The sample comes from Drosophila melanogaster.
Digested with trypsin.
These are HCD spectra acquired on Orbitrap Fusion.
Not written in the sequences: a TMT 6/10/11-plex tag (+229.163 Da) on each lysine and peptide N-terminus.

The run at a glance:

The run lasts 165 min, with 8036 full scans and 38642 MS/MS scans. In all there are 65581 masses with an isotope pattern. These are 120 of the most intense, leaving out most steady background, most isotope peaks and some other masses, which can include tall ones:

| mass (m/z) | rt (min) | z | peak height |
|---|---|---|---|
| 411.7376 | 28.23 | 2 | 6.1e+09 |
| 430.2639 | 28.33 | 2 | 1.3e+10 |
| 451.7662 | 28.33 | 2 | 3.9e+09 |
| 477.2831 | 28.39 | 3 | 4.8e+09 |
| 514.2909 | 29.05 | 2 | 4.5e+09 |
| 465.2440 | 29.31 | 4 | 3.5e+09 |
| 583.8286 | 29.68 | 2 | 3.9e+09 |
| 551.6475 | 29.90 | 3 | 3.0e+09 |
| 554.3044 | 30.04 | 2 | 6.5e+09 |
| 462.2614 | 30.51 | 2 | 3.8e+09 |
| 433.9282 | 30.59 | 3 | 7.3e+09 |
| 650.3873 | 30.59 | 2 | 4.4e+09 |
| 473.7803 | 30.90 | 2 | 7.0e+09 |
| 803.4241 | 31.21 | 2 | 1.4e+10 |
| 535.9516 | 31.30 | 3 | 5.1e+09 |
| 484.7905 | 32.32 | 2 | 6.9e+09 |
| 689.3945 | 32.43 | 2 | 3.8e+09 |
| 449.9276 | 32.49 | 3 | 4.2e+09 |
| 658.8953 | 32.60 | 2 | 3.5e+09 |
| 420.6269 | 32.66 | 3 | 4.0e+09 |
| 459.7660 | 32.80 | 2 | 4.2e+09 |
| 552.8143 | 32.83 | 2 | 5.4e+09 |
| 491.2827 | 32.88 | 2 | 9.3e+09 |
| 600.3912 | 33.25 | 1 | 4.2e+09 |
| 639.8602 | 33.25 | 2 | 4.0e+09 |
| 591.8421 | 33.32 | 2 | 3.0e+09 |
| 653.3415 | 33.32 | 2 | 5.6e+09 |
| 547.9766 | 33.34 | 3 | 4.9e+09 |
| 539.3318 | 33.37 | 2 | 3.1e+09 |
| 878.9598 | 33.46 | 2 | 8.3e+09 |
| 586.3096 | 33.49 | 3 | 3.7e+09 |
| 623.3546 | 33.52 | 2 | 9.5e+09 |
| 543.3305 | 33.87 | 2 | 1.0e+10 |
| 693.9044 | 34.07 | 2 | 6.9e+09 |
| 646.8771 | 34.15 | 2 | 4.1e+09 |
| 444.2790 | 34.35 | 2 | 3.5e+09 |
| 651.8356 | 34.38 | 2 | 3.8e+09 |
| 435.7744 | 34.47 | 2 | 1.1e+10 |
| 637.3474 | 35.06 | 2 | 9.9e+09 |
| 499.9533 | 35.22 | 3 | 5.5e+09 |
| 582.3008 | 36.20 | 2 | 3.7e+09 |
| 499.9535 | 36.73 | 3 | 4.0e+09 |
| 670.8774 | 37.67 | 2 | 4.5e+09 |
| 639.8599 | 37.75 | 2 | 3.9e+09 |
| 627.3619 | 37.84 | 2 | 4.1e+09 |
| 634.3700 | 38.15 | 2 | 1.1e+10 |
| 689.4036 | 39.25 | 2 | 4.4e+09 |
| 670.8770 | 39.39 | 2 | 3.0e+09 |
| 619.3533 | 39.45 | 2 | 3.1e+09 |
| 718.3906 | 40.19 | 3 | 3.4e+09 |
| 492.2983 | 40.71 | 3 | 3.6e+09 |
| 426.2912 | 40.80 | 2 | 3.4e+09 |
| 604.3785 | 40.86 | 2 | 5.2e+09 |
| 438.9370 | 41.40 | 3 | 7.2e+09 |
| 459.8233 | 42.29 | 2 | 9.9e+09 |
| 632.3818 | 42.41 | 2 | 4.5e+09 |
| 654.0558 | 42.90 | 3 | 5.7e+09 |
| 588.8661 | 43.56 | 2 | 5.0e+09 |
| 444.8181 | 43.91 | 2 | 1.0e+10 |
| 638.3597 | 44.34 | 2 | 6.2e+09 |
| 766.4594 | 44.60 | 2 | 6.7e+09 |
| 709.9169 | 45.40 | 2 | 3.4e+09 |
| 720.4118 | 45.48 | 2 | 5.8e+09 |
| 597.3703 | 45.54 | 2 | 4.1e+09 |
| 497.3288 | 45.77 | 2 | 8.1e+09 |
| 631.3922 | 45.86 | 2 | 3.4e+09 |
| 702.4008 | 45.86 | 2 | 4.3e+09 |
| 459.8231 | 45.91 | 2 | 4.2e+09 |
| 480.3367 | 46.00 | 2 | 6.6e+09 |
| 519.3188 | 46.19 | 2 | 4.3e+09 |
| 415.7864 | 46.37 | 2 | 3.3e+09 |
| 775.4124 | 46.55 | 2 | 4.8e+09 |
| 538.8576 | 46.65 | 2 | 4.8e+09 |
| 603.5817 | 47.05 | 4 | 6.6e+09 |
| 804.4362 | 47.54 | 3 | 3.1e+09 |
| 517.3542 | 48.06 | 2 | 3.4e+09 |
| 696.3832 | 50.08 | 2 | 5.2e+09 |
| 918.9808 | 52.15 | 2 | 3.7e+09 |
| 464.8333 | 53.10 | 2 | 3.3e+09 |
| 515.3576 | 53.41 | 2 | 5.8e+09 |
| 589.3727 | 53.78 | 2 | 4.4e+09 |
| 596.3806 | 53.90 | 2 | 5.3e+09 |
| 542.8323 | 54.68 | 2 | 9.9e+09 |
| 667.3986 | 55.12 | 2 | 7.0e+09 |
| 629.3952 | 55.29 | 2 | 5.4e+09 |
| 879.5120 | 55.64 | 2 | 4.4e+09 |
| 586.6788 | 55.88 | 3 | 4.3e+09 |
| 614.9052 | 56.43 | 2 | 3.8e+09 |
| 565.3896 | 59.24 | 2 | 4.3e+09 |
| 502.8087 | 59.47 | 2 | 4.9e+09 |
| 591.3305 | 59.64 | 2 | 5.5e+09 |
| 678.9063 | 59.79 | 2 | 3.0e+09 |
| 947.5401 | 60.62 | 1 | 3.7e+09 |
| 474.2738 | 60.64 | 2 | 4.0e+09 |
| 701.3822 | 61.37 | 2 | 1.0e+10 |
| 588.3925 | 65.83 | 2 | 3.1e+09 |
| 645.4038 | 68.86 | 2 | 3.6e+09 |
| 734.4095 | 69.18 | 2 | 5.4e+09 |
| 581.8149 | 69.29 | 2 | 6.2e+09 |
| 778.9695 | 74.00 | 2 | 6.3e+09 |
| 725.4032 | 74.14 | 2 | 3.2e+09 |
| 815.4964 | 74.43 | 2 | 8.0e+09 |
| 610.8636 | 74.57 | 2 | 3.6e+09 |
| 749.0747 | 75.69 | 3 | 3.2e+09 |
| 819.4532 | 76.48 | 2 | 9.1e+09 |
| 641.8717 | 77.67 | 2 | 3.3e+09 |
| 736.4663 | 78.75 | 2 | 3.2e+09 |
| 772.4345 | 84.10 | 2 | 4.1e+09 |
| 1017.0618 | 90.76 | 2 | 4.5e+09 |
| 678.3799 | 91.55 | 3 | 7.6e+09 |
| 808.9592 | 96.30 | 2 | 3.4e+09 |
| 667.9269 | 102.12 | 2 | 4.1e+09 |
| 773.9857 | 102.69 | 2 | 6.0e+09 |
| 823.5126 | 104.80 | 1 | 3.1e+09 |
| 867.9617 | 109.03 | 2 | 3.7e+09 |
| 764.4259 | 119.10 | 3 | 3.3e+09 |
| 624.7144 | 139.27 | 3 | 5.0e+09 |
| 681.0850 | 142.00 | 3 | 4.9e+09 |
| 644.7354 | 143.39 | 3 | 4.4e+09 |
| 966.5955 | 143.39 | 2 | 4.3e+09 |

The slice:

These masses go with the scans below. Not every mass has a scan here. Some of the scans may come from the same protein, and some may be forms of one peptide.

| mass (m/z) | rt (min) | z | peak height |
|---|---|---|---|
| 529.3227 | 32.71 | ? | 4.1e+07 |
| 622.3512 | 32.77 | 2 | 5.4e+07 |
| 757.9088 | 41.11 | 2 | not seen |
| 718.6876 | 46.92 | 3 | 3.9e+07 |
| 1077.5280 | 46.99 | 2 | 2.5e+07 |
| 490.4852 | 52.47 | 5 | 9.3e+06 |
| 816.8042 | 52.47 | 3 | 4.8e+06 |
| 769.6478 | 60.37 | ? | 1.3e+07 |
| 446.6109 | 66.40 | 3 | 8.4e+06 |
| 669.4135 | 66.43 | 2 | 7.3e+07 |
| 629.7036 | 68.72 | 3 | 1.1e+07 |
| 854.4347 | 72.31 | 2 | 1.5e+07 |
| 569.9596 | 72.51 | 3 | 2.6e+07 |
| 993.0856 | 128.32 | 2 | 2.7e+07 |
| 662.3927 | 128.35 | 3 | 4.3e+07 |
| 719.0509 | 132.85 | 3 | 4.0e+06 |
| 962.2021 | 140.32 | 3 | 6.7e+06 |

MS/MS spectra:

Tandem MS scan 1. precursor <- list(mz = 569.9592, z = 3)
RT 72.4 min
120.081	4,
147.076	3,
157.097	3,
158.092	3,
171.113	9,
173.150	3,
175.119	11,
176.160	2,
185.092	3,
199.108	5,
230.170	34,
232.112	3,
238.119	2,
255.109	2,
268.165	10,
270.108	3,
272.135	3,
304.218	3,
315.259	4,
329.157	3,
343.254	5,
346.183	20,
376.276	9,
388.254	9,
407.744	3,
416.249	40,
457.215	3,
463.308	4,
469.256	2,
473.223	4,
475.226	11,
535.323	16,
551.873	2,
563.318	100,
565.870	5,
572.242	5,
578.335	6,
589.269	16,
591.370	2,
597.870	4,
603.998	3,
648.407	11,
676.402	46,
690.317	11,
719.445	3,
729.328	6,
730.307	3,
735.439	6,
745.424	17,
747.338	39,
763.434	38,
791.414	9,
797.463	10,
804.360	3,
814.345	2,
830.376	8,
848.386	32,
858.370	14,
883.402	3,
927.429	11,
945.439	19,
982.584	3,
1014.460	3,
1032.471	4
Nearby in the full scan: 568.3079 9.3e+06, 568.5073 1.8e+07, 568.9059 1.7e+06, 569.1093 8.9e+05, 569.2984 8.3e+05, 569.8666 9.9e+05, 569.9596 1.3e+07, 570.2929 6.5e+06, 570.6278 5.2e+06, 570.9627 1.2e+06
Candidates, best first:
#1 WFISPTGTNEGNR 99%
Source protein: a variant or close relative of Trehalase (Treh, Q9W2M2)
Ions assigned:
120.081	4 <imm F>,
147.076	3 <?>,
157.097	3 <internal-SP-CO>,
158.092	3 <y1-NH3>,
171.113	9 <internal-PT-CO>,
173.150	3 <?>,
175.119	11 <y1>,
176.160	2 <?>,
185.092	3 <internal-SP>,
199.108	5 <internal-PT>,
230.170	34 <tag ion>,
232.112	3 <?>,
238.119	2 <y4^2+>,
255.109	2 <?>,
268.165	10 <?>,
270.108	3 <?>,
272.135	3 <y2-NH3>,
304.218	3 <?>,
315.259	4 <?>,
329.157	3 <y3-NH3>,
343.254	5 <?>,
346.183	20 <y3>,
376.276	9 <?>,
388.254	9 <a1>,
407.744	3 <?>,
416.249	40 <b1>,
457.215	3 <y4-H2O>,
463.308	4 <?>,
469.256	2 <?>,
473.223	4 <y9^2+>,
475.226	11 <y4>,
535.323	16 <a2>,
551.873	2 <?>,
563.318	100 <b2>,
565.870	5 <?>,
572.242	5 <y5-NH3>,
578.335	6 <?>,
589.269	16 <y5>,
591.370	2 <?>,
597.870	4 <?>,
603.998	3 <?>,
648.407	11 <a3>,
676.402	46 <b3>,
690.317	11 <y6>,
719.445	3 <?>,
729.328	6 <y7-H2O>,
730.307	3 <y7-NH3>,
735.439	6 <a4>,
745.424	17 <b4-H2O>,
747.338	39 <y7>,
763.434	38 <b4>,
791.414	9 <?>,
797.463	10 <?>,
804.360	3 <?>,
814.345	2 <?>,
830.376	8 <y8-H2O>,
848.386	32 <y8>,
858.370	14 <?>,
883.402	3 <?>,
927.429	11 <y9-H2O>,
945.439	19 <y9>,
982.584	3 <?>,
1014.460	3 <y10-H2O>,
1032.471	4 <y10>

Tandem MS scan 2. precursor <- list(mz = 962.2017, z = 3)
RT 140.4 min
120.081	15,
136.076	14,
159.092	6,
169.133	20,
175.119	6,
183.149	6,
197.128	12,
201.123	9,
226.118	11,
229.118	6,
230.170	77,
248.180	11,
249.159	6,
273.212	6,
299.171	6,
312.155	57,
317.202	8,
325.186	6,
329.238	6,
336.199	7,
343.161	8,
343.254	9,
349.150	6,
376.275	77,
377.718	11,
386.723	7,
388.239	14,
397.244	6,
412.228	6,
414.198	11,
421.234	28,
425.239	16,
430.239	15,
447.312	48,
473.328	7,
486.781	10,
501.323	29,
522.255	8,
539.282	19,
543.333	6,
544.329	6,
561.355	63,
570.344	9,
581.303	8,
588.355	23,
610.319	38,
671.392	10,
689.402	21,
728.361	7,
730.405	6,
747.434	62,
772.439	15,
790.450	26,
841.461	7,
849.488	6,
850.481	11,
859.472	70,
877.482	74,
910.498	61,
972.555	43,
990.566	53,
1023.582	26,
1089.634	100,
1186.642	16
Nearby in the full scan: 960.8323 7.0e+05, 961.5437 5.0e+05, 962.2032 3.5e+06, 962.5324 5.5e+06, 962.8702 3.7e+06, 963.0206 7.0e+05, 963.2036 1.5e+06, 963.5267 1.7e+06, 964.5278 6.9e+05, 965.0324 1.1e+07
Candidates, best first:
#1 SALSTTSIVPVDLNAYLYWNAK 99%
Source protein: Trehalase (Treh, Q9W2M2)
Ions assigned:
120.081	15 <?>,
136.076	14 <imm Y>,
159.092	6 <imm W>,
169.133	20 <internal-VP-CO>,
175.119	6 <?>,
183.149	6 <?>,
197.128	12 <internal-VP>,
201.123	9 <internal-LS>,
226.118	11 <?>,
229.118	6 <internal-DL>,
230.170	77 <tag ion>,
248.180	11 <?>,
249.159	6 <?>,
273.212	6 <?>,
299.171	6 <internal-LNA>,
312.155	57 <internal-PVD>,
317.202	8 <b1>,
325.186	6 <?>,
329.238	6 <?>,
336.199	7 <?>,
343.161	8 <internal-DLN>,
343.254	9 <?>,
349.150	6 <internal-NAY>,
376.275	77 <y1>,
377.718	11 <?>,
386.723	7 <?>,
388.239	14 <b2>,
397.244	6 <internal-SIVP>,
412.228	6 <?>,
414.198	11 <internal-DLNA>,
421.234	28 <?>,
425.239	16 <internal-PVDL>,
430.239	15 <?>,
447.312	48 <y2>,
473.328	7 <a3>,
486.781	10 <?>,
501.323	29 <b3>,
522.255	8 <?>,
539.282	19 <internal-PVDLN>,
543.333	6 <?>,
544.329	6 <y3-NH3>,
561.355	63 <y3>,
570.344	9 <b4-H2O>,
581.303	8 <?>,
588.355	23 <b4>,
610.319	38 <internal-PVDLNA>,
671.392	10 <b5-H2O>,
689.402	21 <b5>,
728.361	7 <?>,
730.405	6 <y4-NH3>,
747.434	62 <y4>,
772.439	15 <b6-H2O>,
790.450	26 <b6>,
841.461	7 <?>,
849.488	6 <a7>,
850.481	11 <?>,
859.472	70 <b7-H2O>,
877.482	74 <b7>,
910.498	61 <y5>,
972.555	43 <b8-H2O>,
990.566	53 <b8>,
1023.582	26 <y6>,
1089.634	100 <b9>,
1186.642	16 <y7>

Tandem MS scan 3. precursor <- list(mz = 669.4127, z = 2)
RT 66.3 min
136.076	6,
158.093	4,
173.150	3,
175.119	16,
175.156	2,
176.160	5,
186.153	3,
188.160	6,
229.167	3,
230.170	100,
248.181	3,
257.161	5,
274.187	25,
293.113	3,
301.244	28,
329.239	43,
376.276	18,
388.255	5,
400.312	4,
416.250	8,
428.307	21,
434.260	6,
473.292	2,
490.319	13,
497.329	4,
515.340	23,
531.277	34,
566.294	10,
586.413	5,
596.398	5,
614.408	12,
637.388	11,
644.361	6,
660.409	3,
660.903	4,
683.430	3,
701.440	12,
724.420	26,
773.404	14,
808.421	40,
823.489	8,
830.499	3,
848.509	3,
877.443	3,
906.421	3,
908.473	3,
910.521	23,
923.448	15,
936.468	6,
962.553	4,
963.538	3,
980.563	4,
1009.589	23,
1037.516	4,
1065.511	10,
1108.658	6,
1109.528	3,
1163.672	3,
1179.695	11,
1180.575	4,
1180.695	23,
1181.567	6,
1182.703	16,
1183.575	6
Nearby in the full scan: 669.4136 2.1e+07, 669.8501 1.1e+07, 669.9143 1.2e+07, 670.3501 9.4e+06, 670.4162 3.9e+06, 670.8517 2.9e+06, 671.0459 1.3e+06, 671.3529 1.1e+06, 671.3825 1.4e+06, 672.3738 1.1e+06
Candidates, best first:
#1 VVSVSFNK 99%
Source protein: GH28833p (CG2640, Q9VI66)
Ions assigned:
136.076	6 <?>,
158.093	4 <?>,
173.150	3 <?>,
175.119	16 <?>,
175.156	2 <?>,
176.160	5 <?>,
186.153	3 <?>,
188.160	6 <?>,
229.167	3 <?>,
230.170	100 <tag ion>,
248.181	3 <?>,
257.161	5 <?>,
274.187	25 <?>,
293.113	3 <?>,
301.244	28 <a1>,
329.239	43 <b1>,
376.276	18 <y1>,
388.255	5 <?>,
400.312	4 <a2>,
416.250	8 <?>,
428.307	21 <b2>,
434.260	6 <?>,
473.292	2 <y2-NH3>,
490.319	13 <y2>,
497.329	4 <b3-H2O>,
515.340	23 <b3>,
531.277	34 <?>,
566.294	10 <?>,
586.413	5 <a4>,
596.398	5 <b4-H2O>,
614.408	12 <b4>,
637.388	11 <y3>,
644.361	6 <?>,
660.409	3 <prec-H2O^2+>,
660.903	4 <prec-NH3^2+>,
683.430	3 <b5-H2O>,
701.440	12 <b5>,
724.420	26 <y4>,
773.404	14 <?>,
808.421	40 <?>,
823.489	8 <y5>,
830.499	3 <b6-H2O>,
848.509	3 <b6>,
877.443	3 <?>,
906.421	3 <?>,
908.473	3 <?>,
910.521	23 <y6>,
923.448	15 <?>,
936.468	6 <?>,
962.553	4 <b7>,
963.538	3 <?>,
980.563	4 <?>,
1009.589	23 <y7>,
1037.516	4 <?>,
1065.511	10 <?>,
1108.658	6 <?>,
1109.528	3 <?>,
1163.672	3 <?>,
1179.695	11 <?>,
1180.575	4 <?>,
1180.695	23 <?>,
1181.567	6 <?>,
1182.703	16 <?>,
1183.575	6 <?>
Probably co-isolated: WDLEYEVR (2+), giving y1 175.119, y2 274.187, b2 531.277, y4 566.294, b3 644.361, b4 773.404, y6 808.421, y7 923.448, b5 936.468, b6 1065.511

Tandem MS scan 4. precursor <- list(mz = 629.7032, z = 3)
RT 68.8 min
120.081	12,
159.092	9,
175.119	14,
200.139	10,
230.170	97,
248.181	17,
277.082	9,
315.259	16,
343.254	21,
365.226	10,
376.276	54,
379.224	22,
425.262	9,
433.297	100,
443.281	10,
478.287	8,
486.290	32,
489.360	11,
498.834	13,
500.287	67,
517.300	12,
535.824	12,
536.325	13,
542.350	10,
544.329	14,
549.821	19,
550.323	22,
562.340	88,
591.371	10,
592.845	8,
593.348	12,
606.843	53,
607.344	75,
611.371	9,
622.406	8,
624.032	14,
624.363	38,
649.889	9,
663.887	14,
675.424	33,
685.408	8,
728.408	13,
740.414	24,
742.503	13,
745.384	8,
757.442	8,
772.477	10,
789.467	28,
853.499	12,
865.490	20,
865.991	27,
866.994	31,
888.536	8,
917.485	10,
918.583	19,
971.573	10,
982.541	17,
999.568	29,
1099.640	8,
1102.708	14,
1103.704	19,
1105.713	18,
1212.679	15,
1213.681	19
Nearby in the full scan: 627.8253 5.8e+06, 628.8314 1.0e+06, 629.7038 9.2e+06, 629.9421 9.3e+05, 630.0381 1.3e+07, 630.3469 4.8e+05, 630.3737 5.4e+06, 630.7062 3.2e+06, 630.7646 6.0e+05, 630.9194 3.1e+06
Candidates, best first:
#1 ERLELEVNLEGK 98%
Source protein: protein O-GlcNAcase (Oga, Q9VDC9)
Ions assigned:
120.081	12 <?>,
159.092	9 <?>,
175.119	14 <?>,
200.139	10 <?>,
230.170	97 <tag ion>,
248.181	17 <?>,
277.082	9 <?>,
315.259	16 <?>,
343.254	21 <?>,
365.226	10 <?>,
376.276	54 <y1>,
379.224	22 <b4^2+>,
425.262	9 <?>,
433.297	100 <y2>,
443.281	10 <?>,
478.287	8 <?>,
486.290	32 <?>,
489.360	11 <?>,
498.834	13 <?>,
500.287	67 <b6^2+>,
517.300	12 <?>,
535.824	12 <?>,
536.325	13 <?>,
542.350	10 <?>,
544.329	14 <y3-H2O>,
549.821	19 <b7^2+>,
550.323	22 <b7^2+ M+1>,
562.340	88 <y3>,
591.371	10 <?>,
592.845	8 <?>,
593.348	12 <?>,
606.843	53 <b8^2+>,
607.344	75 <b8^2+ M+1>,
611.371	9 <b3-NH3>,
622.406	8 <?>,
624.032	14 <prec-NH3^3+>,
624.363	38 <?>,
649.889	9 <?>,
663.887	14 <?>,
675.424	33 <y4>,
685.408	8 <?>,
728.408	13 <?>,
740.414	24 <b4-NH3>,
742.503	13 <?>,
745.384	8 <?>,
757.442	8 <b4>,
772.477	10 <?>,
789.467	28 <y5>,
853.499	12 <b5-NH3>,
865.490	20 <?>,
865.991	27 <?>,
866.994	31 <?>,
888.536	8 <y6>,
917.485	10 <?>,
918.583	19 <?>,
971.573	10 <a6>,
982.541	17 <b6-NH3>,
999.568	29 <b6>,
1099.640	8 <?>,
1102.708	14 <?>,
1103.704	19 <?>,
1105.713	18 <?>,
1212.679	15 <b8>,
1213.681	19 <b8 M+1>

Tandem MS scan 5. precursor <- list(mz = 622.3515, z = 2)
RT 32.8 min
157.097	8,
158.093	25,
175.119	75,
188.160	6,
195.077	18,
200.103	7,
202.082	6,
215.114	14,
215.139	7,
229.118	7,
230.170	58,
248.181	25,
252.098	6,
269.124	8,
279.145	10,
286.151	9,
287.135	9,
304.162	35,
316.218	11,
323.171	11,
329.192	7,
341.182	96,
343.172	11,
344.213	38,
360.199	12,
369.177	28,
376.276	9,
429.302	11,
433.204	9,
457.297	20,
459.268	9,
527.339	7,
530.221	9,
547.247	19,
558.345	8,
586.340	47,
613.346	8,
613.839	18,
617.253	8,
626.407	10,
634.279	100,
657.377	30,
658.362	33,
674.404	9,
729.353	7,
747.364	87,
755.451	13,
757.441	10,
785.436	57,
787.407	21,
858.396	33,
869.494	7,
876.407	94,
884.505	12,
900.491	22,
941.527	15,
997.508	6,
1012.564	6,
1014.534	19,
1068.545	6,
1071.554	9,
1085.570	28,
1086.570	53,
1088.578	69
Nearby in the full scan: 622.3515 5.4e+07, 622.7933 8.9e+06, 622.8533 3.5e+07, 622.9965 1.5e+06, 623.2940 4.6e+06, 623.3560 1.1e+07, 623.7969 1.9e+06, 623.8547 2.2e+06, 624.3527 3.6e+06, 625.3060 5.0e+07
Candidates, best first:
#1 NLEAQVGAGR 99%
Source protein: Serine/threonine-protein kinase (PKD, A0A0B4KHC3)
Ions assigned:
157.097	8 <?>,
158.093	25 <y1-NH3>,
175.119	75 <y1>,
188.160	6 <?>,
195.077	18 <?>,
200.103	7 <?>,
202.082	6 <?>,
215.114	14 <y2-NH3>,
215.139	7 <?>,
229.118	7 <?>,
230.170	58 <tag ion>,
248.181	25 <?>,
252.098	6 <?>,
269.124	8 <?>,
279.145	10 <?>,
286.151	9 <y3-NH3>,
287.135	9 <?>,
304.162	35 <?>,
316.218	11 <a1>,
323.171	11 <?>,
329.192	7 <?>,
341.182	96 <?>,
343.172	11 <y4-NH3>,
344.213	38 <b1>,
360.199	12 <y4>,
369.177	28 <?>,
376.276	9 <?>,
429.302	11 <a2>,
433.204	9 <?>,
457.297	20 <b2>,
459.268	9 <y5>,
527.339	7 <?>,
530.221	9 <?>,
547.247	19 <?>,
558.345	8 <a3>,
586.340	47 <b3>,
613.346	8 <prec-H2O^2+>,
613.839	18 <prec-NH3^2+>,
617.253	8 <?>,
626.407	10 <?>,
634.279	100 <?>,
657.377	30 <b4>,
658.362	33 <y7>,
674.404	9 <?>,
729.353	7 <?>,
747.364	87 <?>,
755.451	13 <?>,
757.441	10 <a5>,
785.436	57 <b5>,
787.407	21 <y8>,
858.396	33 <?>,
869.494	7 <?>,
876.407	94 <?>,
884.505	12 <b6>,
900.491	22 <y9>,
941.527	15 <b7>,
997.508	6 <?>,
1012.564	6 <b8>,
1014.534	19 <?>,
1068.545	6 <?>,
1071.554	9 <?>,
1085.570	28 <?>,
1086.570	53 <?>,
1088.578	69 <?>

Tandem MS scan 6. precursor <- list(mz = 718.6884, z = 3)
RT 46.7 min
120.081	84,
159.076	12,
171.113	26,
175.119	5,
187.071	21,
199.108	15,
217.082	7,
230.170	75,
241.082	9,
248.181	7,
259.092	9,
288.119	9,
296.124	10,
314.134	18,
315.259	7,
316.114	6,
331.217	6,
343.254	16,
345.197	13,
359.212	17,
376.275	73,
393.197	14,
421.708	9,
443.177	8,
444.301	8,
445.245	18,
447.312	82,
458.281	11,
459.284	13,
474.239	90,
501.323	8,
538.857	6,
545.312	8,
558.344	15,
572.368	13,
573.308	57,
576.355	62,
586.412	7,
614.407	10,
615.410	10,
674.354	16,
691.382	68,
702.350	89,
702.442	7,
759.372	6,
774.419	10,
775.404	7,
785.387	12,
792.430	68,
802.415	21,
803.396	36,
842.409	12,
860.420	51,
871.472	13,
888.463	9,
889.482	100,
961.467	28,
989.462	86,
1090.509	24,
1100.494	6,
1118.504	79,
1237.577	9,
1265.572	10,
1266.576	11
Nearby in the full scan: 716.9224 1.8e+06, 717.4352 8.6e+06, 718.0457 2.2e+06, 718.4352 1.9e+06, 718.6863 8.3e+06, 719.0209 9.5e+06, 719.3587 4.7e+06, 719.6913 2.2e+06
Candidates, best first:
#1 EDVETGEEFPTDEAK 99%
Source protein: Trehalase (Treh, Q9W2M2)
Ions assigned:
120.081	84 <imm F>,
159.076	12 <internal-TG>,
171.113	26 <internal-PT-CO>,
175.119	5 <?>,
187.071	21 <internal-GE>,
199.108	15 <internal-PT>,
217.082	7 <internal-TD>,
230.170	75 <tag ion>,
241.082	9 <internal-EE-H2O>,
248.181	7 <?>,
259.092	9 <internal-EE>,
288.119	9 <internal-ETG>,
296.124	10 <internal-PTD-H2O>,
314.134	18 <internal-PTD>,
315.259	7 <?>,
316.114	6 <internal-GEE>,
331.217	6 <a1>,
343.254	16 <?>,
345.197	13 <?>,
359.212	17 <b1>,
376.275	73 <y1>,
393.197	14 <?>,
421.708	9 <?>,
443.177	8 <internal-PTDE>,
444.301	8 <?>,
445.245	18 <y6^2+>,
447.312	82 <y2>,
458.281	11 <?>,
459.284	13 <?>,
474.239	90 <b2>,
501.323	8 <?>,
538.857	6 <?>,
545.312	8 <a3>,
558.344	15 <y3-H2O>,
572.368	13 <?>,
573.308	57 <b3>,
576.355	62 <y3>,
586.412	7 <?>,
614.407	10 <?>,
615.410	10 <?>,
674.354	16 <y4-NH3>,
691.382	68 <y4>,
702.350	89 <b4>,
702.442	7 <?>,
759.372	6 <?>,
774.419	10 <y5-H2O>,
775.404	7 <y5-NH3>,
785.387	12 <b5-H2O>,
792.430	68 <y5>,
802.415	21 <?>,
803.396	36 <b5>,
842.409	12 <b6-H2O>,
860.420	51 <b6>,
871.472	13 <y6-H2O>,
888.463	9 <?>,
889.482	100 <y6>,
961.467	28 <a7>,
989.462	86 <b7>,
1090.509	24 <a8>,
1100.494	6 <b8-H2O>,
1118.504	79 <b8>,
1237.577	9 <a9>,
1265.572	10 <b9>,
1266.576	11 <b9 M+1>

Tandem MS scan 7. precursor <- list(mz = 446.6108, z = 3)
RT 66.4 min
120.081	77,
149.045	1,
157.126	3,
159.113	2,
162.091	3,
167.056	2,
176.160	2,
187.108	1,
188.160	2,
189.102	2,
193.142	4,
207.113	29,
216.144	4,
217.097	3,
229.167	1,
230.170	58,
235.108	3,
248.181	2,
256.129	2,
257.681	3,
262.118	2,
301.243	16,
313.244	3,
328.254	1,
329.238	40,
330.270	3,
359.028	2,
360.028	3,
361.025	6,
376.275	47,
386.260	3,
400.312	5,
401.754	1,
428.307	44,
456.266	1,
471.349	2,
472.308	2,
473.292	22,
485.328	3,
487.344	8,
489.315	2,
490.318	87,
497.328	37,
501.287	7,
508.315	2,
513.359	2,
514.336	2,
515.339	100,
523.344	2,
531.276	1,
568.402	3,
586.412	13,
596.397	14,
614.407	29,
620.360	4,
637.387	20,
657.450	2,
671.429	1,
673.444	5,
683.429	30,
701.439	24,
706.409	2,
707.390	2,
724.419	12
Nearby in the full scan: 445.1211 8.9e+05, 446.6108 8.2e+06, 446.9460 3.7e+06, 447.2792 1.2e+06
Same neutral mass as scan 3, in a different charge state and at about the same time. Shared peaks include that scan's b2, b3, b4, b5, y1, y2, y3 and y4.
Candidates, best first:
#1 VVSVSFNK 99%
Source protein: GH28833p (CG2640, Q9VI66)
Ions assigned:
120.081	77 <imm F>,
149.045	1 <?>,
157.126	3 <?>,
159.113	2 <internal-VS-CO>,
162.091	3 <?>,
167.056	2 <?>,
176.160	2 <?>,
187.108	1 <internal-VS>,
188.160	2 <?>,
189.102	2 <?>,
193.142	4 <?>,
207.113	29 <internal-SF-CO>,
216.144	4 <?>,
217.097	3 <internal-SF-H2O>,
229.167	1 <?>,
230.170	58 <tag ion>,
235.108	3 <internal-SF>,
248.181	2 <?>,
256.129	2 <?>,
257.681	3 <?>,
262.118	2 <internal-FN>,
301.243	16 <a1>,
313.244	3 <?>,
328.254	1 <?>,
329.238	40 <b1>,
330.270	3 <?>,
359.028	2 <?>,
360.028	3 <?>,
361.025	6 <?>,
376.275	47 <y1>,
386.260	3 <?>,
400.312	5 <a2>,
401.754	1 <?>,
428.307	44 <b2>,
456.266	1 <?>,
471.349	2 <?>,
472.308	2 <y2-H2O>,
473.292	22 <y2-NH3>,
485.328	3 <?>,
487.344	8 <a3>,
489.315	2 <?>,
490.318	87 <y2>,
497.328	37 <b3-H2O>,
501.287	7 <?>,
508.315	2 <?>,
513.359	2 <?>,
514.336	2 <?>,
515.339	100 <b3>,
523.344	2 <?>,
531.276	1 <?>,
568.402	3 <?>,
586.412	13 <a4>,
596.397	14 <b4-H2O>,
614.407	29 <b4>,
620.360	4 <y3-NH3>,
637.387	20 <y3>,
657.450	2 <?>,
671.429	1 <?>,
673.444	5 <a5>,
683.429	30 <b5-H2O>,
701.439	24 <b5>,
706.409	2 <y4-H2O>,
707.390	2 <y4-NH3>,
724.419	12 <y4>

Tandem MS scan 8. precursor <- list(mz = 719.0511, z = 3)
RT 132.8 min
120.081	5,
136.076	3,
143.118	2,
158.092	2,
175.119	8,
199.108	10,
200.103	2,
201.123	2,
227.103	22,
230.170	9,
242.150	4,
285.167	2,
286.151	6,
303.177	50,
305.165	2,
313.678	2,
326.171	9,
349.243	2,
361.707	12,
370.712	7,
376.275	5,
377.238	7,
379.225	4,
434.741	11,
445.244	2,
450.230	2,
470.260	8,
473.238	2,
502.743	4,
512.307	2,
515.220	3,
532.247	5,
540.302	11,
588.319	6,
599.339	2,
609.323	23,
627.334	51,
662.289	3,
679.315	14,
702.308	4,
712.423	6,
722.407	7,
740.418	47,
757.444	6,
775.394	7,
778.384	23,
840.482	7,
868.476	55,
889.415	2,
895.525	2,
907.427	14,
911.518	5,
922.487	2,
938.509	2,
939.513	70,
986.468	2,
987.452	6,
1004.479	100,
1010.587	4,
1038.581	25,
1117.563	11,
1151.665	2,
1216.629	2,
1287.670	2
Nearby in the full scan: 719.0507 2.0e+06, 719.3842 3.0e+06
Candidates, best first:
#1 FYSLQAVIPEVFNDQR 99%
Source protein: RT07682p (Dmel\CG33965, Q2MGL9)
Ions assigned:
120.081	5 <imm F>,
136.076	3 <imm Y>,
143.118	2 <?>,
158.092	2 <y1-NH3>,
175.119	8 <y1>,
199.108	10 <internal-PE-CO>,
200.103	2 <internal-QA>,
201.123	2 <internal-SL>,
227.103	22 <internal-PE>,
230.170	9 <tag ion>,
242.150	4 <internal-LQ>,
285.167	2 <y2-H2O>,
286.151	6 <y2-NH3>,
303.177	50 <y2>,
305.165	2 <?>,
313.678	2 <?>,
326.171	9 <internal-PEV>,
349.243	2 <a1>,
361.707	12 <?>,
370.712	7 <?>,
376.275	5 <?>,
377.238	7 <b1>,
379.225	4 <?>,
434.741	11 <?>,
445.244	2 <?>,
450.230	2 <?>,
470.260	8 <?>,
473.238	2 <internal-PEVF>,
502.743	4 <y8^2+>,
512.307	2 <a2>,
515.220	3 <y4-NH3>,
532.247	5 <y4>,
540.302	11 <b2>,
588.319	6 <?>,
599.339	2 <a3>,
609.323	23 <b3-H2O>,
627.334	51 <b3>,
662.289	3 <y5-NH3>,
679.315	14 <y5>,
702.308	4 <internal-PEVFND>,
712.423	6 <a4>,
722.407	7 <b4-H2O>,
740.418	47 <b4>,
757.444	6 <?>,
775.394	7 <?>,
778.384	23 <y6>,
840.482	7 <a5>,
868.476	55 <b5>,
889.415	2 <y7-H2O>,
895.525	2 <?>,
907.427	14 <y7>,
911.518	5 <a6>,
922.487	2 <b6-NH3>,
938.509	2 <?>,
939.513	70 <b6>,
986.468	2 <y8-H2O>,
987.452	6 <y8-NH3>,
1004.479	100 <y8>,
1010.587	4 <a7>,
1038.581	25 <b7>,
1117.563	11 <y9>,
1151.665	2 <b8>,
1216.629	2 <y10>,
1287.670	2 <y11>

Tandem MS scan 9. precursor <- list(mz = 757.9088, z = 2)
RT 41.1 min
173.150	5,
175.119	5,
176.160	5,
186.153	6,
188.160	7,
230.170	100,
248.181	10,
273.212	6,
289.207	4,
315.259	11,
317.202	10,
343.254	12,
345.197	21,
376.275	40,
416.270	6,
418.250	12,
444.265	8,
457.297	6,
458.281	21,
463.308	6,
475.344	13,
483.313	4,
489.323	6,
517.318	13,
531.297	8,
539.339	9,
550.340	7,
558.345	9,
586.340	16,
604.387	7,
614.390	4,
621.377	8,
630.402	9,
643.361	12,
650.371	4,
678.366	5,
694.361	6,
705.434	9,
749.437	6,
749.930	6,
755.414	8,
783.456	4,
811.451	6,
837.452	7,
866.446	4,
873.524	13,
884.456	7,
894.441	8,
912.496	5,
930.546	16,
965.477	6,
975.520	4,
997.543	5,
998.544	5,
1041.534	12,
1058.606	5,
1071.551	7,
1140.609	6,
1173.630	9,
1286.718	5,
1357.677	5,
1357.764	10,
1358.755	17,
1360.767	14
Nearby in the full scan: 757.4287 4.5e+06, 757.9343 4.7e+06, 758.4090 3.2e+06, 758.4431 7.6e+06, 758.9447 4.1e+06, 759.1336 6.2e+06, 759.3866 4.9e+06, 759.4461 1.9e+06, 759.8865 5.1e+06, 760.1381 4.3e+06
Candidates, best first:
#1 DVSFSEASSK 99%
Source protein: Paired amphipathic helix protein Sin3a (Sin3A, A0A0B4K765)
Ions assigned:
173.150	5 <?>,
175.119	5 <?>,
176.160	5 <?>,
186.153	6 <?>,
188.160	7 <?>,
230.170	100 <tag ion>,
248.181	10 <?>,
273.212	6 <?>,
289.207	4 <?>,
315.259	11 <?>,
317.202	10 <a1>,
343.254	12 <?>,
345.197	21 <b1>,
376.275	40 <y1>,
416.270	6 <a2>,
418.250	12 <?>,
444.265	8 <b2>,
457.297	6 <?>,
458.281	21 <?>,
463.308	6 <y2>,
475.344	13 <?>,
483.313	4 <?>,
489.323	6 <?>,
517.318	13 <?>,
531.297	8 <b3>,
539.339	9 <?>,
550.340	7 <y3>,
558.345	9 <?>,
586.340	16 <?>,
604.387	7 <?>,
614.390	4 <?>,
621.377	8 <y4>,
630.402	9 <?>,
643.361	12 <?>,
650.371	4 <a4>,
678.366	5 <b4>,
694.361	6 <?>,
705.434	9 <?>,
749.437	6 <?>,
749.930	6 <?>,
755.414	8 <?>,
783.456	4 <?>,
811.451	6 <?>,
837.452	7 <y6>,
866.446	4 <a6>,
873.524	13 <?>,
884.456	7 <?>,
894.441	8 <b6>,
912.496	5 <?>,
930.546	16 <?>,
965.477	6 <b7>,
975.520	4 <?>,
997.543	5 <?>,
998.544	5 <?>,
1041.534	12 <?>,
1058.606	5 <?>,
1071.551	7 <y8>,
1140.609	6 <?>,
1173.630	9 <?>,
1286.718	5 <?>,
1357.677	5 <?>,
1357.764	10 <?>,
1358.755	17 <?>,
1360.767	14 <?>

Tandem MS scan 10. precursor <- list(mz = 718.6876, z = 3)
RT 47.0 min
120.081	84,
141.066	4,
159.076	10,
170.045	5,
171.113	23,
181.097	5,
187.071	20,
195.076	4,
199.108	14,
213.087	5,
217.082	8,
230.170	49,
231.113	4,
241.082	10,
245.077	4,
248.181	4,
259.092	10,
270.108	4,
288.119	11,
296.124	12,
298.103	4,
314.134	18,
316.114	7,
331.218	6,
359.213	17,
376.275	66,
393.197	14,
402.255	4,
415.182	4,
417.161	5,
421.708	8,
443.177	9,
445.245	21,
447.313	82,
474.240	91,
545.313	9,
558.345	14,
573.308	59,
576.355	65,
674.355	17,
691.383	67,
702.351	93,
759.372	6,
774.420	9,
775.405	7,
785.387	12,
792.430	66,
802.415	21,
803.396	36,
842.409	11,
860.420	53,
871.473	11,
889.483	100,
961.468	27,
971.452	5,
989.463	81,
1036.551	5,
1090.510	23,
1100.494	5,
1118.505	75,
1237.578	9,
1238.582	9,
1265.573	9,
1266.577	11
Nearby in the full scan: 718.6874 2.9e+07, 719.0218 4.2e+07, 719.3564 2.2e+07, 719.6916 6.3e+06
Same precursor as scan 6 and at about the same time. Recurring here: scan 6's b9, y1, y2, y3, y4, y5, y6 and y6^2+.
Candidates, best first:
#1 EDVETGEEFPTDEAK 99%
Source protein: Trehalase (Treh, Q9W2M2)
Ions assigned:
120.081	84 <imm F>,
141.066	4 <internal-TG-H2O>,
159.076	10 <internal-TG>,
170.045	5 <?>,
171.113	23 <internal-PT-CO>,
181.097	5 <internal-PT-H2O>,
187.071	20 <internal-GE>,
195.076	4 <?>,
199.108	14 <internal-PT>,
213.087	5 <?>,
217.082	8 <internal-TD>,
230.170	49 <tag ion>,
231.113	4 <?>,
241.082	10 <internal-EE-H2O>,
245.077	4 <internal-DE>,
248.181	4 <?>,
259.092	10 <internal-EE>,
270.108	4 <internal-ETG-H2O>,
288.119	11 <internal-ETG>,
296.124	12 <internal-PTD-H2O>,
298.103	4 <internal-GEE-H2O>,
314.134	18 <internal-PTD>,
316.114	7 <internal-GEE>,
331.218	6 <a1>,
359.213	17 <b1>,
376.275	66 <y1>,
393.197	14 <?>,
402.255	4 <?>,
415.182	4 <?>,
417.161	5 <internal-ETGE>,
421.708	8 <?>,
443.177	9 <internal-PTDE>,
445.245	21 <y6^2+>,
447.313	82 <y2>,
474.240	91 <b2>,
545.313	9 <a3>,
558.345	14 <y3-H2O>,
573.308	59 <b3>,
576.355	65 <y3>,
674.355	17 <y4-NH3>,
691.383	67 <y4>,
702.351	93 <b4>,
759.372	6 <?>,
774.420	9 <y5-H2O>,
775.405	7 <y5-NH3>,
785.387	12 <b5-H2O>,
792.430	66 <y5>,
802.415	21 <?>,
803.396	36 <b5>,
842.409	11 <b6-H2O>,
860.420	53 <b6>,
871.473	11 <y6-H2O>,
889.483	100 <y6>,
961.468	27 <a7>,
971.452	5 <b7-H2O>,
989.463	81 <b7>,
1036.551	5 <y7>,
1090.510	23 <a8>,
1100.494	5 <b8-H2O>,
1118.505	75 <b8>,
1237.578	9 <a9>,
1238.582	9 <a9 M+1>,
1265.573	9 <b9>,
1266.577	11 <b9 M+1>

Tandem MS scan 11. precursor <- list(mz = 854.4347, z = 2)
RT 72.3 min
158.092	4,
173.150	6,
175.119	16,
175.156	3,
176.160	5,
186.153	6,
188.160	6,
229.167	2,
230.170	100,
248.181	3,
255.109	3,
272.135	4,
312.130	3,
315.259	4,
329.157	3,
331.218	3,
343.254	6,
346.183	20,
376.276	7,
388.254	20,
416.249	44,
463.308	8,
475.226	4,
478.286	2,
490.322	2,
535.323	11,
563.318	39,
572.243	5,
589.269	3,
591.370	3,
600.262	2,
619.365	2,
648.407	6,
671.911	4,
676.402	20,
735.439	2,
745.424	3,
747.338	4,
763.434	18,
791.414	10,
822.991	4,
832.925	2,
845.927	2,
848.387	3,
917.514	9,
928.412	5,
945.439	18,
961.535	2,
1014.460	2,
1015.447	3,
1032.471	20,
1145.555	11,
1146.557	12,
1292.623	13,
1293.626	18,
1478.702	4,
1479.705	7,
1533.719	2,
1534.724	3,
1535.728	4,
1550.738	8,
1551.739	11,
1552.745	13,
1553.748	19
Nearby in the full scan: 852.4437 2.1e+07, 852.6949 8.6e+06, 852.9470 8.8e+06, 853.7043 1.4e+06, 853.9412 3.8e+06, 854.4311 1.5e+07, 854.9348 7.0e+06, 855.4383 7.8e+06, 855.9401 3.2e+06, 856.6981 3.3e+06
The same neutral mass as scan 1, at another charge and at about the same time. The peaks in common include that scan's y1, y3, y4, y5, y7, y8, y9 and y10.
Candidates, best first:
#1 WFISPTGTNEGNR 99%
Source protein: a variant or close relative of Trehalase (Treh, Q9W2M2)
Ions assigned:
158.092	4 <y1-NH3>,
173.150	6 <?>,
175.119	16 <y1>,
175.156	3 <?>,
176.160	5 <?>,
186.153	6 <?>,
188.160	6 <?>,
229.167	2 <?>,
230.170	100 <tag ion>,
248.181	3 <?>,
255.109	3 <?>,
272.135	4 <y2-NH3>,
312.130	3 <?>,
315.259	4 <?>,
329.157	3 <y3-NH3>,
331.218	3 <?>,
343.254	6 <?>,
346.183	20 <y3>,
376.276	7 <?>,
388.254	20 <a1>,
416.249	44 <b1>,
463.308	8 <?>,
475.226	4 <y4>,
478.286	2 <?>,
490.322	2 <?>,
535.323	11 <a2>,
563.318	39 <b2>,
572.243	5 <y5-NH3>,
589.269	3 <y5>,
591.370	3 <?>,
600.262	2 <internal-PTGTNE>,
619.365	2 <?>,
648.407	6 <a3>,
671.911	4 <?>,
676.402	20 <b3>,
735.439	2 <a4>,
745.424	3 <b4-H2O>,
747.338	4 <y7>,
763.434	18 <b4>,
791.414	10 <?>,
822.991	4 <?>,
832.925	2 <?>,
845.927	2 <prec-NH3^2+>,
848.387	3 <y8>,
917.514	9 <?>,
928.412	5 <y9-NH3>,
945.439	18 <y9>,
961.535	2 <b6>,
1014.460	2 <y10-H2O>,
1015.447	3 <y10-NH3>,
1032.471	20 <y10>,
1145.555	11 <y11>,
1146.557	12 <y11 M+1>,
1292.623	13 <y12>,
1293.626	18 <y12 M+1>,
1478.702	4 <?>,
1479.705	7 <?>,
1533.719	2 <?>,
1534.724	3 <?>,
1535.728	4 <?>,
1550.738	8 <?>,
1551.739	11 <?>,
1552.745	13 <?>,
1553.748	19 <?>

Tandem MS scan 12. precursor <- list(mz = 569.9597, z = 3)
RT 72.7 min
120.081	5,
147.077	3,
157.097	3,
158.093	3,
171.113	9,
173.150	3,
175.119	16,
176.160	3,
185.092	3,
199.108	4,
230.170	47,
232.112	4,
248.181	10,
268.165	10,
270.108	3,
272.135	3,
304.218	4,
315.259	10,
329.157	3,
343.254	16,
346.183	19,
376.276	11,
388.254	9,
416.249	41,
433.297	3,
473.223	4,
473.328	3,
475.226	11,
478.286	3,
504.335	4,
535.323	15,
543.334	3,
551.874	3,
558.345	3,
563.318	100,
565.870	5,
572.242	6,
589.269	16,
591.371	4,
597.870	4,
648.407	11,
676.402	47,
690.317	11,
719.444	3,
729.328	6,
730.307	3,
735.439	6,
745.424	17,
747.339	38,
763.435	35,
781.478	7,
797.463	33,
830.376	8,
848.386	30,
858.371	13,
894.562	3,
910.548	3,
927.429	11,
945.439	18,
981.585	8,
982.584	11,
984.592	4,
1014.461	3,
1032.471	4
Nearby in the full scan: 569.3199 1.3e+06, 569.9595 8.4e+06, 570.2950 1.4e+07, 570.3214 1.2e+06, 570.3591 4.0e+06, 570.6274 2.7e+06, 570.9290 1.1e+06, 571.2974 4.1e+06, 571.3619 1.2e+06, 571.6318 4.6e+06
The same precursor as scan 1 and at about the same time. Recurring here: that scan's y4, y5, y6, y7, y8, y9, y9^2+ and y10.
Candidates, best first:
#1 WFISPTGTNEGNR 99%
Source protein: a variant or close relative of Trehalase (Treh, Q9W2M2)
Ions assigned:
120.081	5 <imm F>,
147.077	3 <?>,
157.097	3 <internal-SP-CO>,
158.093	3 <y1-NH3>,
171.113	9 <internal-PT-CO>,
173.150	3 <?>,
175.119	16 <y1>,
176.160	3 <?>,
185.092	3 <internal-SP>,
199.108	4 <internal-PT>,
230.170	47 <tag ion>,
232.112	4 <?>,
248.181	10 <?>,
268.165	10 <?>,
270.108	3 <?>,
272.135	3 <y2-NH3>,
304.218	4 <?>,
315.259	10 <?>,
329.157	3 <y3-NH3>,
343.254	16 <?>,
346.183	19 <y3>,
376.276	11 <?>,
388.254	9 <a1>,
416.249	41 <b1>,
433.297	3 <?>,
473.223	4 <y9^2+>,
473.328	3 <?>,
475.226	11 <y4>,
478.286	3 <?>,
504.335	4 <?>,
535.323	15 <a2>,
543.334	3 <?>,
551.874	3 <?>,
558.345	3 <?>,
563.318	100 <b2>,
565.870	5 <?>,
572.242	6 <y5-NH3>,
589.269	16 <y5>,
591.371	4 <?>,
597.870	4 <?>,
648.407	11 <a3>,
676.402	47 <b3>,
690.317	11 <y6>,
719.444	3 <?>,
729.328	6 <y7-H2O>,
730.307	3 <y7-NH3>,
735.439	6 <a4>,
745.424	17 <b4-H2O>,
747.339	38 <y7>,
763.435	35 <b4>,
781.478	7 <?>,
797.463	33 <?>,
830.376	8 <y8-H2O>,
848.386	30 <y8>,
858.371	13 <?>,
894.562	3 <?>,
910.548	3 <?>,
927.429	11 <y9-H2O>,
945.439	18 <y9>,
981.585	8 <?>,
982.584	11 <?>,
984.592	4 <?>,
1014.461	3 <y10-H2O>,
1032.471	4 <y10>

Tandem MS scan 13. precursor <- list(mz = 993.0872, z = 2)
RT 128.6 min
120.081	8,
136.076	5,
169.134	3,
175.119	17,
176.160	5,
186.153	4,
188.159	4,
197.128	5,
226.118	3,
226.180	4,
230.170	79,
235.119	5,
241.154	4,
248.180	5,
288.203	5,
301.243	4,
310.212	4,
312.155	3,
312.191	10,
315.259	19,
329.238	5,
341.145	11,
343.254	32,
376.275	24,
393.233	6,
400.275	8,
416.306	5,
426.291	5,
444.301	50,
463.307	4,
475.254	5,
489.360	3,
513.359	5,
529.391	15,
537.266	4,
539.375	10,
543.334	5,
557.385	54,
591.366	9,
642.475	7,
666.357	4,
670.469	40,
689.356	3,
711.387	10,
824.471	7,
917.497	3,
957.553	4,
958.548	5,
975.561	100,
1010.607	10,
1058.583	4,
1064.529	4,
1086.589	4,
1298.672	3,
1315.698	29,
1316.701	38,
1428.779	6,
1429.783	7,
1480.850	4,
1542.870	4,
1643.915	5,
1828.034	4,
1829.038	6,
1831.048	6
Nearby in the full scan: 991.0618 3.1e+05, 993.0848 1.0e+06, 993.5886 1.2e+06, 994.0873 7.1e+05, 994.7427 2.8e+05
Candidates, best first:
#1 LTIIPQDPVLFSGSLR 99%
Source protein: ABC-type glutathione-S-conjugate transporter (MRP, Q7KTC0)
Ions assigned:
120.081	8 <imm F>,
136.076	5 <?>,
169.134	3 <internal-PV-CO>,
175.119	17 <y1>,
176.160	5 <?>,
186.153	4 <?>,
188.159	4 <?>,
197.128	5 <internal-PV>,
226.118	3 <internal-PQ>,
226.180	4 <?>,
230.170	79 <tag ion>,
235.119	5 <?>,
241.154	4 <?>,
248.180	5 <?>,
288.203	5 <y2>,
301.243	4 <?>,
310.212	4 <internal-PVL>,
312.155	3 <internal-DPV>,
312.191	10 <?>,
315.259	19 <a1>,
329.238	5 <?>,
341.145	11 <internal-PQD>,
343.254	32 <b1>,
376.275	24 <?>,
393.233	6 <?>,
400.275	8 <?>,
416.306	5 <a2>,
426.291	5 <b2-H2O>,
444.301	50 <b2>,
463.307	4 <?>,
475.254	5 <?>,
489.360	3 <?>,
513.359	5 <?>,
529.391	15 <a3>,
537.266	4 <internal-PQDPV>,
539.375	10 <b3-H2O>,
543.334	5 <?>,
557.385	54 <b3>,
591.366	9 <?>,
642.475	7 <a4>,
666.357	4 <y6>,
670.469	40 <b4>,
689.356	3 <?>,
711.387	10 <?>,
824.471	7 <?>,
917.497	3 <?>,
957.553	4 <y9-H2O>,
958.548	5 <?>,
975.561	100 <y9>,
1010.607	10 <b7>,
1058.583	4 <?>,
1064.529	4 <?>,
1086.589	4 <?>,
1298.672	3 <y12-NH3>,
1315.698	29 <y12>,
1316.701	38 <y12 M+1>,
1428.779	6 <y13>,
1429.783	7 <y13 M+1>,
1480.850	4 <?>,
1542.870	4 <?>,
1643.915	5 <?>,
1828.034	4 <?>,
1829.038	6 <?>,
1831.048	6 <?>

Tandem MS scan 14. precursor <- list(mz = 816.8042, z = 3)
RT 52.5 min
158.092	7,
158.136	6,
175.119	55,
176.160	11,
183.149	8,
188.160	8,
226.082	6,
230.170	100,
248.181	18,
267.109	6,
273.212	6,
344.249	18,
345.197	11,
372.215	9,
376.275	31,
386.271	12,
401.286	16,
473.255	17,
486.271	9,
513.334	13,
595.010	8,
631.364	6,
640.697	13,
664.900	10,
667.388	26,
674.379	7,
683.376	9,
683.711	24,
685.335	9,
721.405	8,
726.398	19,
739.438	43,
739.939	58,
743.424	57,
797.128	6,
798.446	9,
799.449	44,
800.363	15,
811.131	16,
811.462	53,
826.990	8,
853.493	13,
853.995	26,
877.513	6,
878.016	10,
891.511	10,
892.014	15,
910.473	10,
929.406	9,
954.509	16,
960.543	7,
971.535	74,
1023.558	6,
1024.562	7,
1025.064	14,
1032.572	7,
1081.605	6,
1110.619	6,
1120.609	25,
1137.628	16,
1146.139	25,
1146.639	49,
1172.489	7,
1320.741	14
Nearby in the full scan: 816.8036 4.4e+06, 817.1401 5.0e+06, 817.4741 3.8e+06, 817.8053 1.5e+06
Candidates, best first:
#1 RELDLDKPLNEHELIR 99%
Source protein: Glycine cleavage system P protein (Gldc, Q9VH09)
Ions assigned:
158.092	7 <y1-NH3>,
158.136	6 <?>,
175.119	55 <y1>,
176.160	11 <?>,
183.149	8 <?>,
188.160	8 <?>,
226.082	6 <?>,
230.170	100 <tag ion>,
248.181	18 <?>,
267.109	6 <?>,
273.212	6 <?>,
344.249	18 <?>,
345.197	11 <?>,
372.215	9 <b4^2+>,
376.275	31 <?>,
386.271	12 <b1>,
401.286	16 <y3>,
473.255	17 <?>,
486.271	9 <b6^2+>,
513.334	13 <?>,
595.010	8 <?>,
631.364	6 <?>,
640.697	13 <?>,
664.900	10 <b7^2+>,
667.388	26 <y5>,
674.379	7 <?>,
683.376	9 <?>,
683.711	24 <?>,
685.335	9 <?>,
721.405	8 <?>,
726.398	19 <b4-NH3>,
739.438	43 <y10^2+>,
739.939	58 <y10^2+ M+1>,
743.424	57 <b4>,
797.128	6 <?>,
798.446	9 <?>,
799.449	44 <?>,
800.363	15 <?>,
811.131	16 <prec-NH3^3+>,
811.462	53 <?>,
826.990	8 <b10^2+>,
853.493	13 <y12^2+>,
853.995	26 <y12^2+ M+1>,
877.513	6 <?>,
878.016	10 <?>,
891.511	10 <b11^2+>,
892.014	15 <b11^2+ M+1>,
910.473	10 <y7>,
929.406	9 <?>,
954.509	16 <b6-NH3>,
960.543	7 <?>,
971.535	74 <b6>,
1023.558	6 <y8>,
1024.562	7 <b13^2+>,
1025.064	14 <b13^2+ M+1>,
1032.572	7 <?>,
1081.605	6 <?>,
1110.619	6 <?>,
1120.609	25 <y9>,
1137.628	16 <?>,
1146.139	25 <?>,
1146.639	49 <?>,
1172.489	7 <?>,
1320.741	14 <?>

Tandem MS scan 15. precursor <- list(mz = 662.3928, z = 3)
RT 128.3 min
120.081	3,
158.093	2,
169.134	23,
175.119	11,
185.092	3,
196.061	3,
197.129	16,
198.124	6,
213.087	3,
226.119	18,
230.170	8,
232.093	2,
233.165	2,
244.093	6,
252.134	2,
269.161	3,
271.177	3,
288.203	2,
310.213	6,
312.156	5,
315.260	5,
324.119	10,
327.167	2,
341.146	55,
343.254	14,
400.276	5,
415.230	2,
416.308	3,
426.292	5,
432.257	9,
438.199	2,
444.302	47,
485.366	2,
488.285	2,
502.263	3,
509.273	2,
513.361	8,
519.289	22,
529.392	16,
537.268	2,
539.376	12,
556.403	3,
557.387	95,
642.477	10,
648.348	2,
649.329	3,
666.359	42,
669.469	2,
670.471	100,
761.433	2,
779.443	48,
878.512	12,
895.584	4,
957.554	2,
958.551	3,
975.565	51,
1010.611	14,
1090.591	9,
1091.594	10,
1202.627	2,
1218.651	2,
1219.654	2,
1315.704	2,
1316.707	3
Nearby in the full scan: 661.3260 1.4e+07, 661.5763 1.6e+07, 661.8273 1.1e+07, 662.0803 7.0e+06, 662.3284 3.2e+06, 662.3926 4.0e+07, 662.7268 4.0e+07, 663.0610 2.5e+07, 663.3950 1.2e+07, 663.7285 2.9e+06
The same neutral mass as scan 13, at another charge and at about the same time. Shared peaks include that scan's b3, b4, b7, y1, y2, y6, y9 and y12.
Candidates, best first:
#1 LTIIPQDPVLFSGSLR 99%
Source protein: ABC-type glutathione-S-conjugate transporter (MRP, Q7KTC0)
Ions assigned:
120.081	3 <imm F>,
158.093	2 <y1-NH3>,
169.134	23 <internal-PV-CO>,
175.119	11 <y1>,
185.092	3 <internal-DP-CO>,
196.061	3 <?>,
197.129	16 <internal-PV>,
198.124	6 <internal-PQ-CO>,
213.087	3 <internal-DP>,
226.119	18 <internal-PQ>,
230.170	8 <tag ion>,
232.093	2 <internal-SGS>,
233.165	2 <?>,
244.093	6 <internal-QD>,
252.134	2 <?>,
269.161	3 <?>,
271.177	3 <y2-NH3>,
288.203	2 <y2>,
310.213	6 <internal-PVL>,
312.156	5 <internal-DPV>,
315.260	5 <a1>,
324.119	10 <?>,
327.167	2 <?>,
341.146	55 <internal-PQD>,
343.254	14 <b1>,
400.276	5 <?>,
415.230	2 <y4-NH3>,
416.308	3 <a2>,
426.292	5 <b2-H2O>,
432.257	9 <y4>,
438.199	2 <internal-PQDP>,
444.302	47 <b2>,
485.366	2 <?>,
488.285	2 <y9^2+>,
502.263	3 <y5-NH3>,
509.273	2 <?>,
513.361	8 <?>,
519.289	22 <y5>,
529.392	16 <a3>,
537.268	2 <internal-PQDPV>,
539.376	12 <b3-H2O>,
556.403	3 <?>,
557.387	95 <b3>,
642.477	10 <a4>,
648.348	2 <y6-H2O>,
649.329	3 <y6-NH3>,
666.359	42 <y6>,
669.469	2 <?>,
670.471	100 <b4>,
761.433	2 <y7-H2O>,
779.443	48 <y7>,
878.512	12 <y8>,
895.584	4 <b6>,
957.554	2 <y9-H2O>,
958.551	3 <y9-H2O M+1>,
975.565	51 <y9>,
1010.611	14 <b7>,
1090.591	9 <y10>,
1091.594	10 <y10 M+1>,
1202.627	2 <?>,
1218.651	2 <y11>,
1219.654	2 <y11 M+1>,
1315.704	2 <y12>,
1316.707	3 <y12 M+1>

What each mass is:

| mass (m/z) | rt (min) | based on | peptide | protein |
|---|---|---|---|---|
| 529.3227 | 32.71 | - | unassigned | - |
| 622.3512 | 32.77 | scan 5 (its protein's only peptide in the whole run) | NLEAQVGAGR | PKD (rests on one peptide) |
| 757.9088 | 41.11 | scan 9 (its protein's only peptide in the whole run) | DVSFSEASSK | Sin3A (rests on one peptide) |
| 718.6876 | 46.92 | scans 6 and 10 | EDVETGEEFPTDEAK | Treh |
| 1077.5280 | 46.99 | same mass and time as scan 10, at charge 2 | EDVETGEEFPTDEAK | Treh |
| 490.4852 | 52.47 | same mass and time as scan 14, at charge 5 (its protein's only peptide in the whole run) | RELDLDKPLNEHELIR | Gldc (rests on one peptide) |
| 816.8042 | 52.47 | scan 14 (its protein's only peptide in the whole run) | RELDLDKPLNEHELIR | Gldc (rests on one peptide) |
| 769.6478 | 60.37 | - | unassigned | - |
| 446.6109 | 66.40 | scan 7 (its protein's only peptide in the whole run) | VVSVSFNK | GH28833p (Q9VI66) (rests on one peptide) |
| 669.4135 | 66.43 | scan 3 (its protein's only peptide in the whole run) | VVSVSFNK | GH28833p (Q9VI66) (rests on one peptide) |
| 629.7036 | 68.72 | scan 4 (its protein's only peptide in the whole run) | ERLELEVNLEGK | Oga (rests on one peptide) |
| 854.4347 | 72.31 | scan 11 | WFISPTGTNEGNR | a variant or close relative of Treh |
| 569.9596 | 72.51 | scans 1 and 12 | WFISPTGTNEGNR | a variant or close relative of Treh |
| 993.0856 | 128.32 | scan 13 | LTIIPQDPVLFSGSLR | MRP |
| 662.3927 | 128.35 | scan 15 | LTIIPQDPVLFSGSLR | MRP |
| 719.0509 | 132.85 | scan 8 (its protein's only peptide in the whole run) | FYSLQAVIPEVFNDQR | RT07682p (Q2MGL9) (rests on one peptide) |
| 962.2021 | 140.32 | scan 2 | SALSTTSIVPVDLNAYLYWNAK | Treh |

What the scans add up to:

- Scans 1, 2, 6, 10, 11 and 12: 3 peptides of Trehalase (Treh, Q9W2M2) or of its close relatives.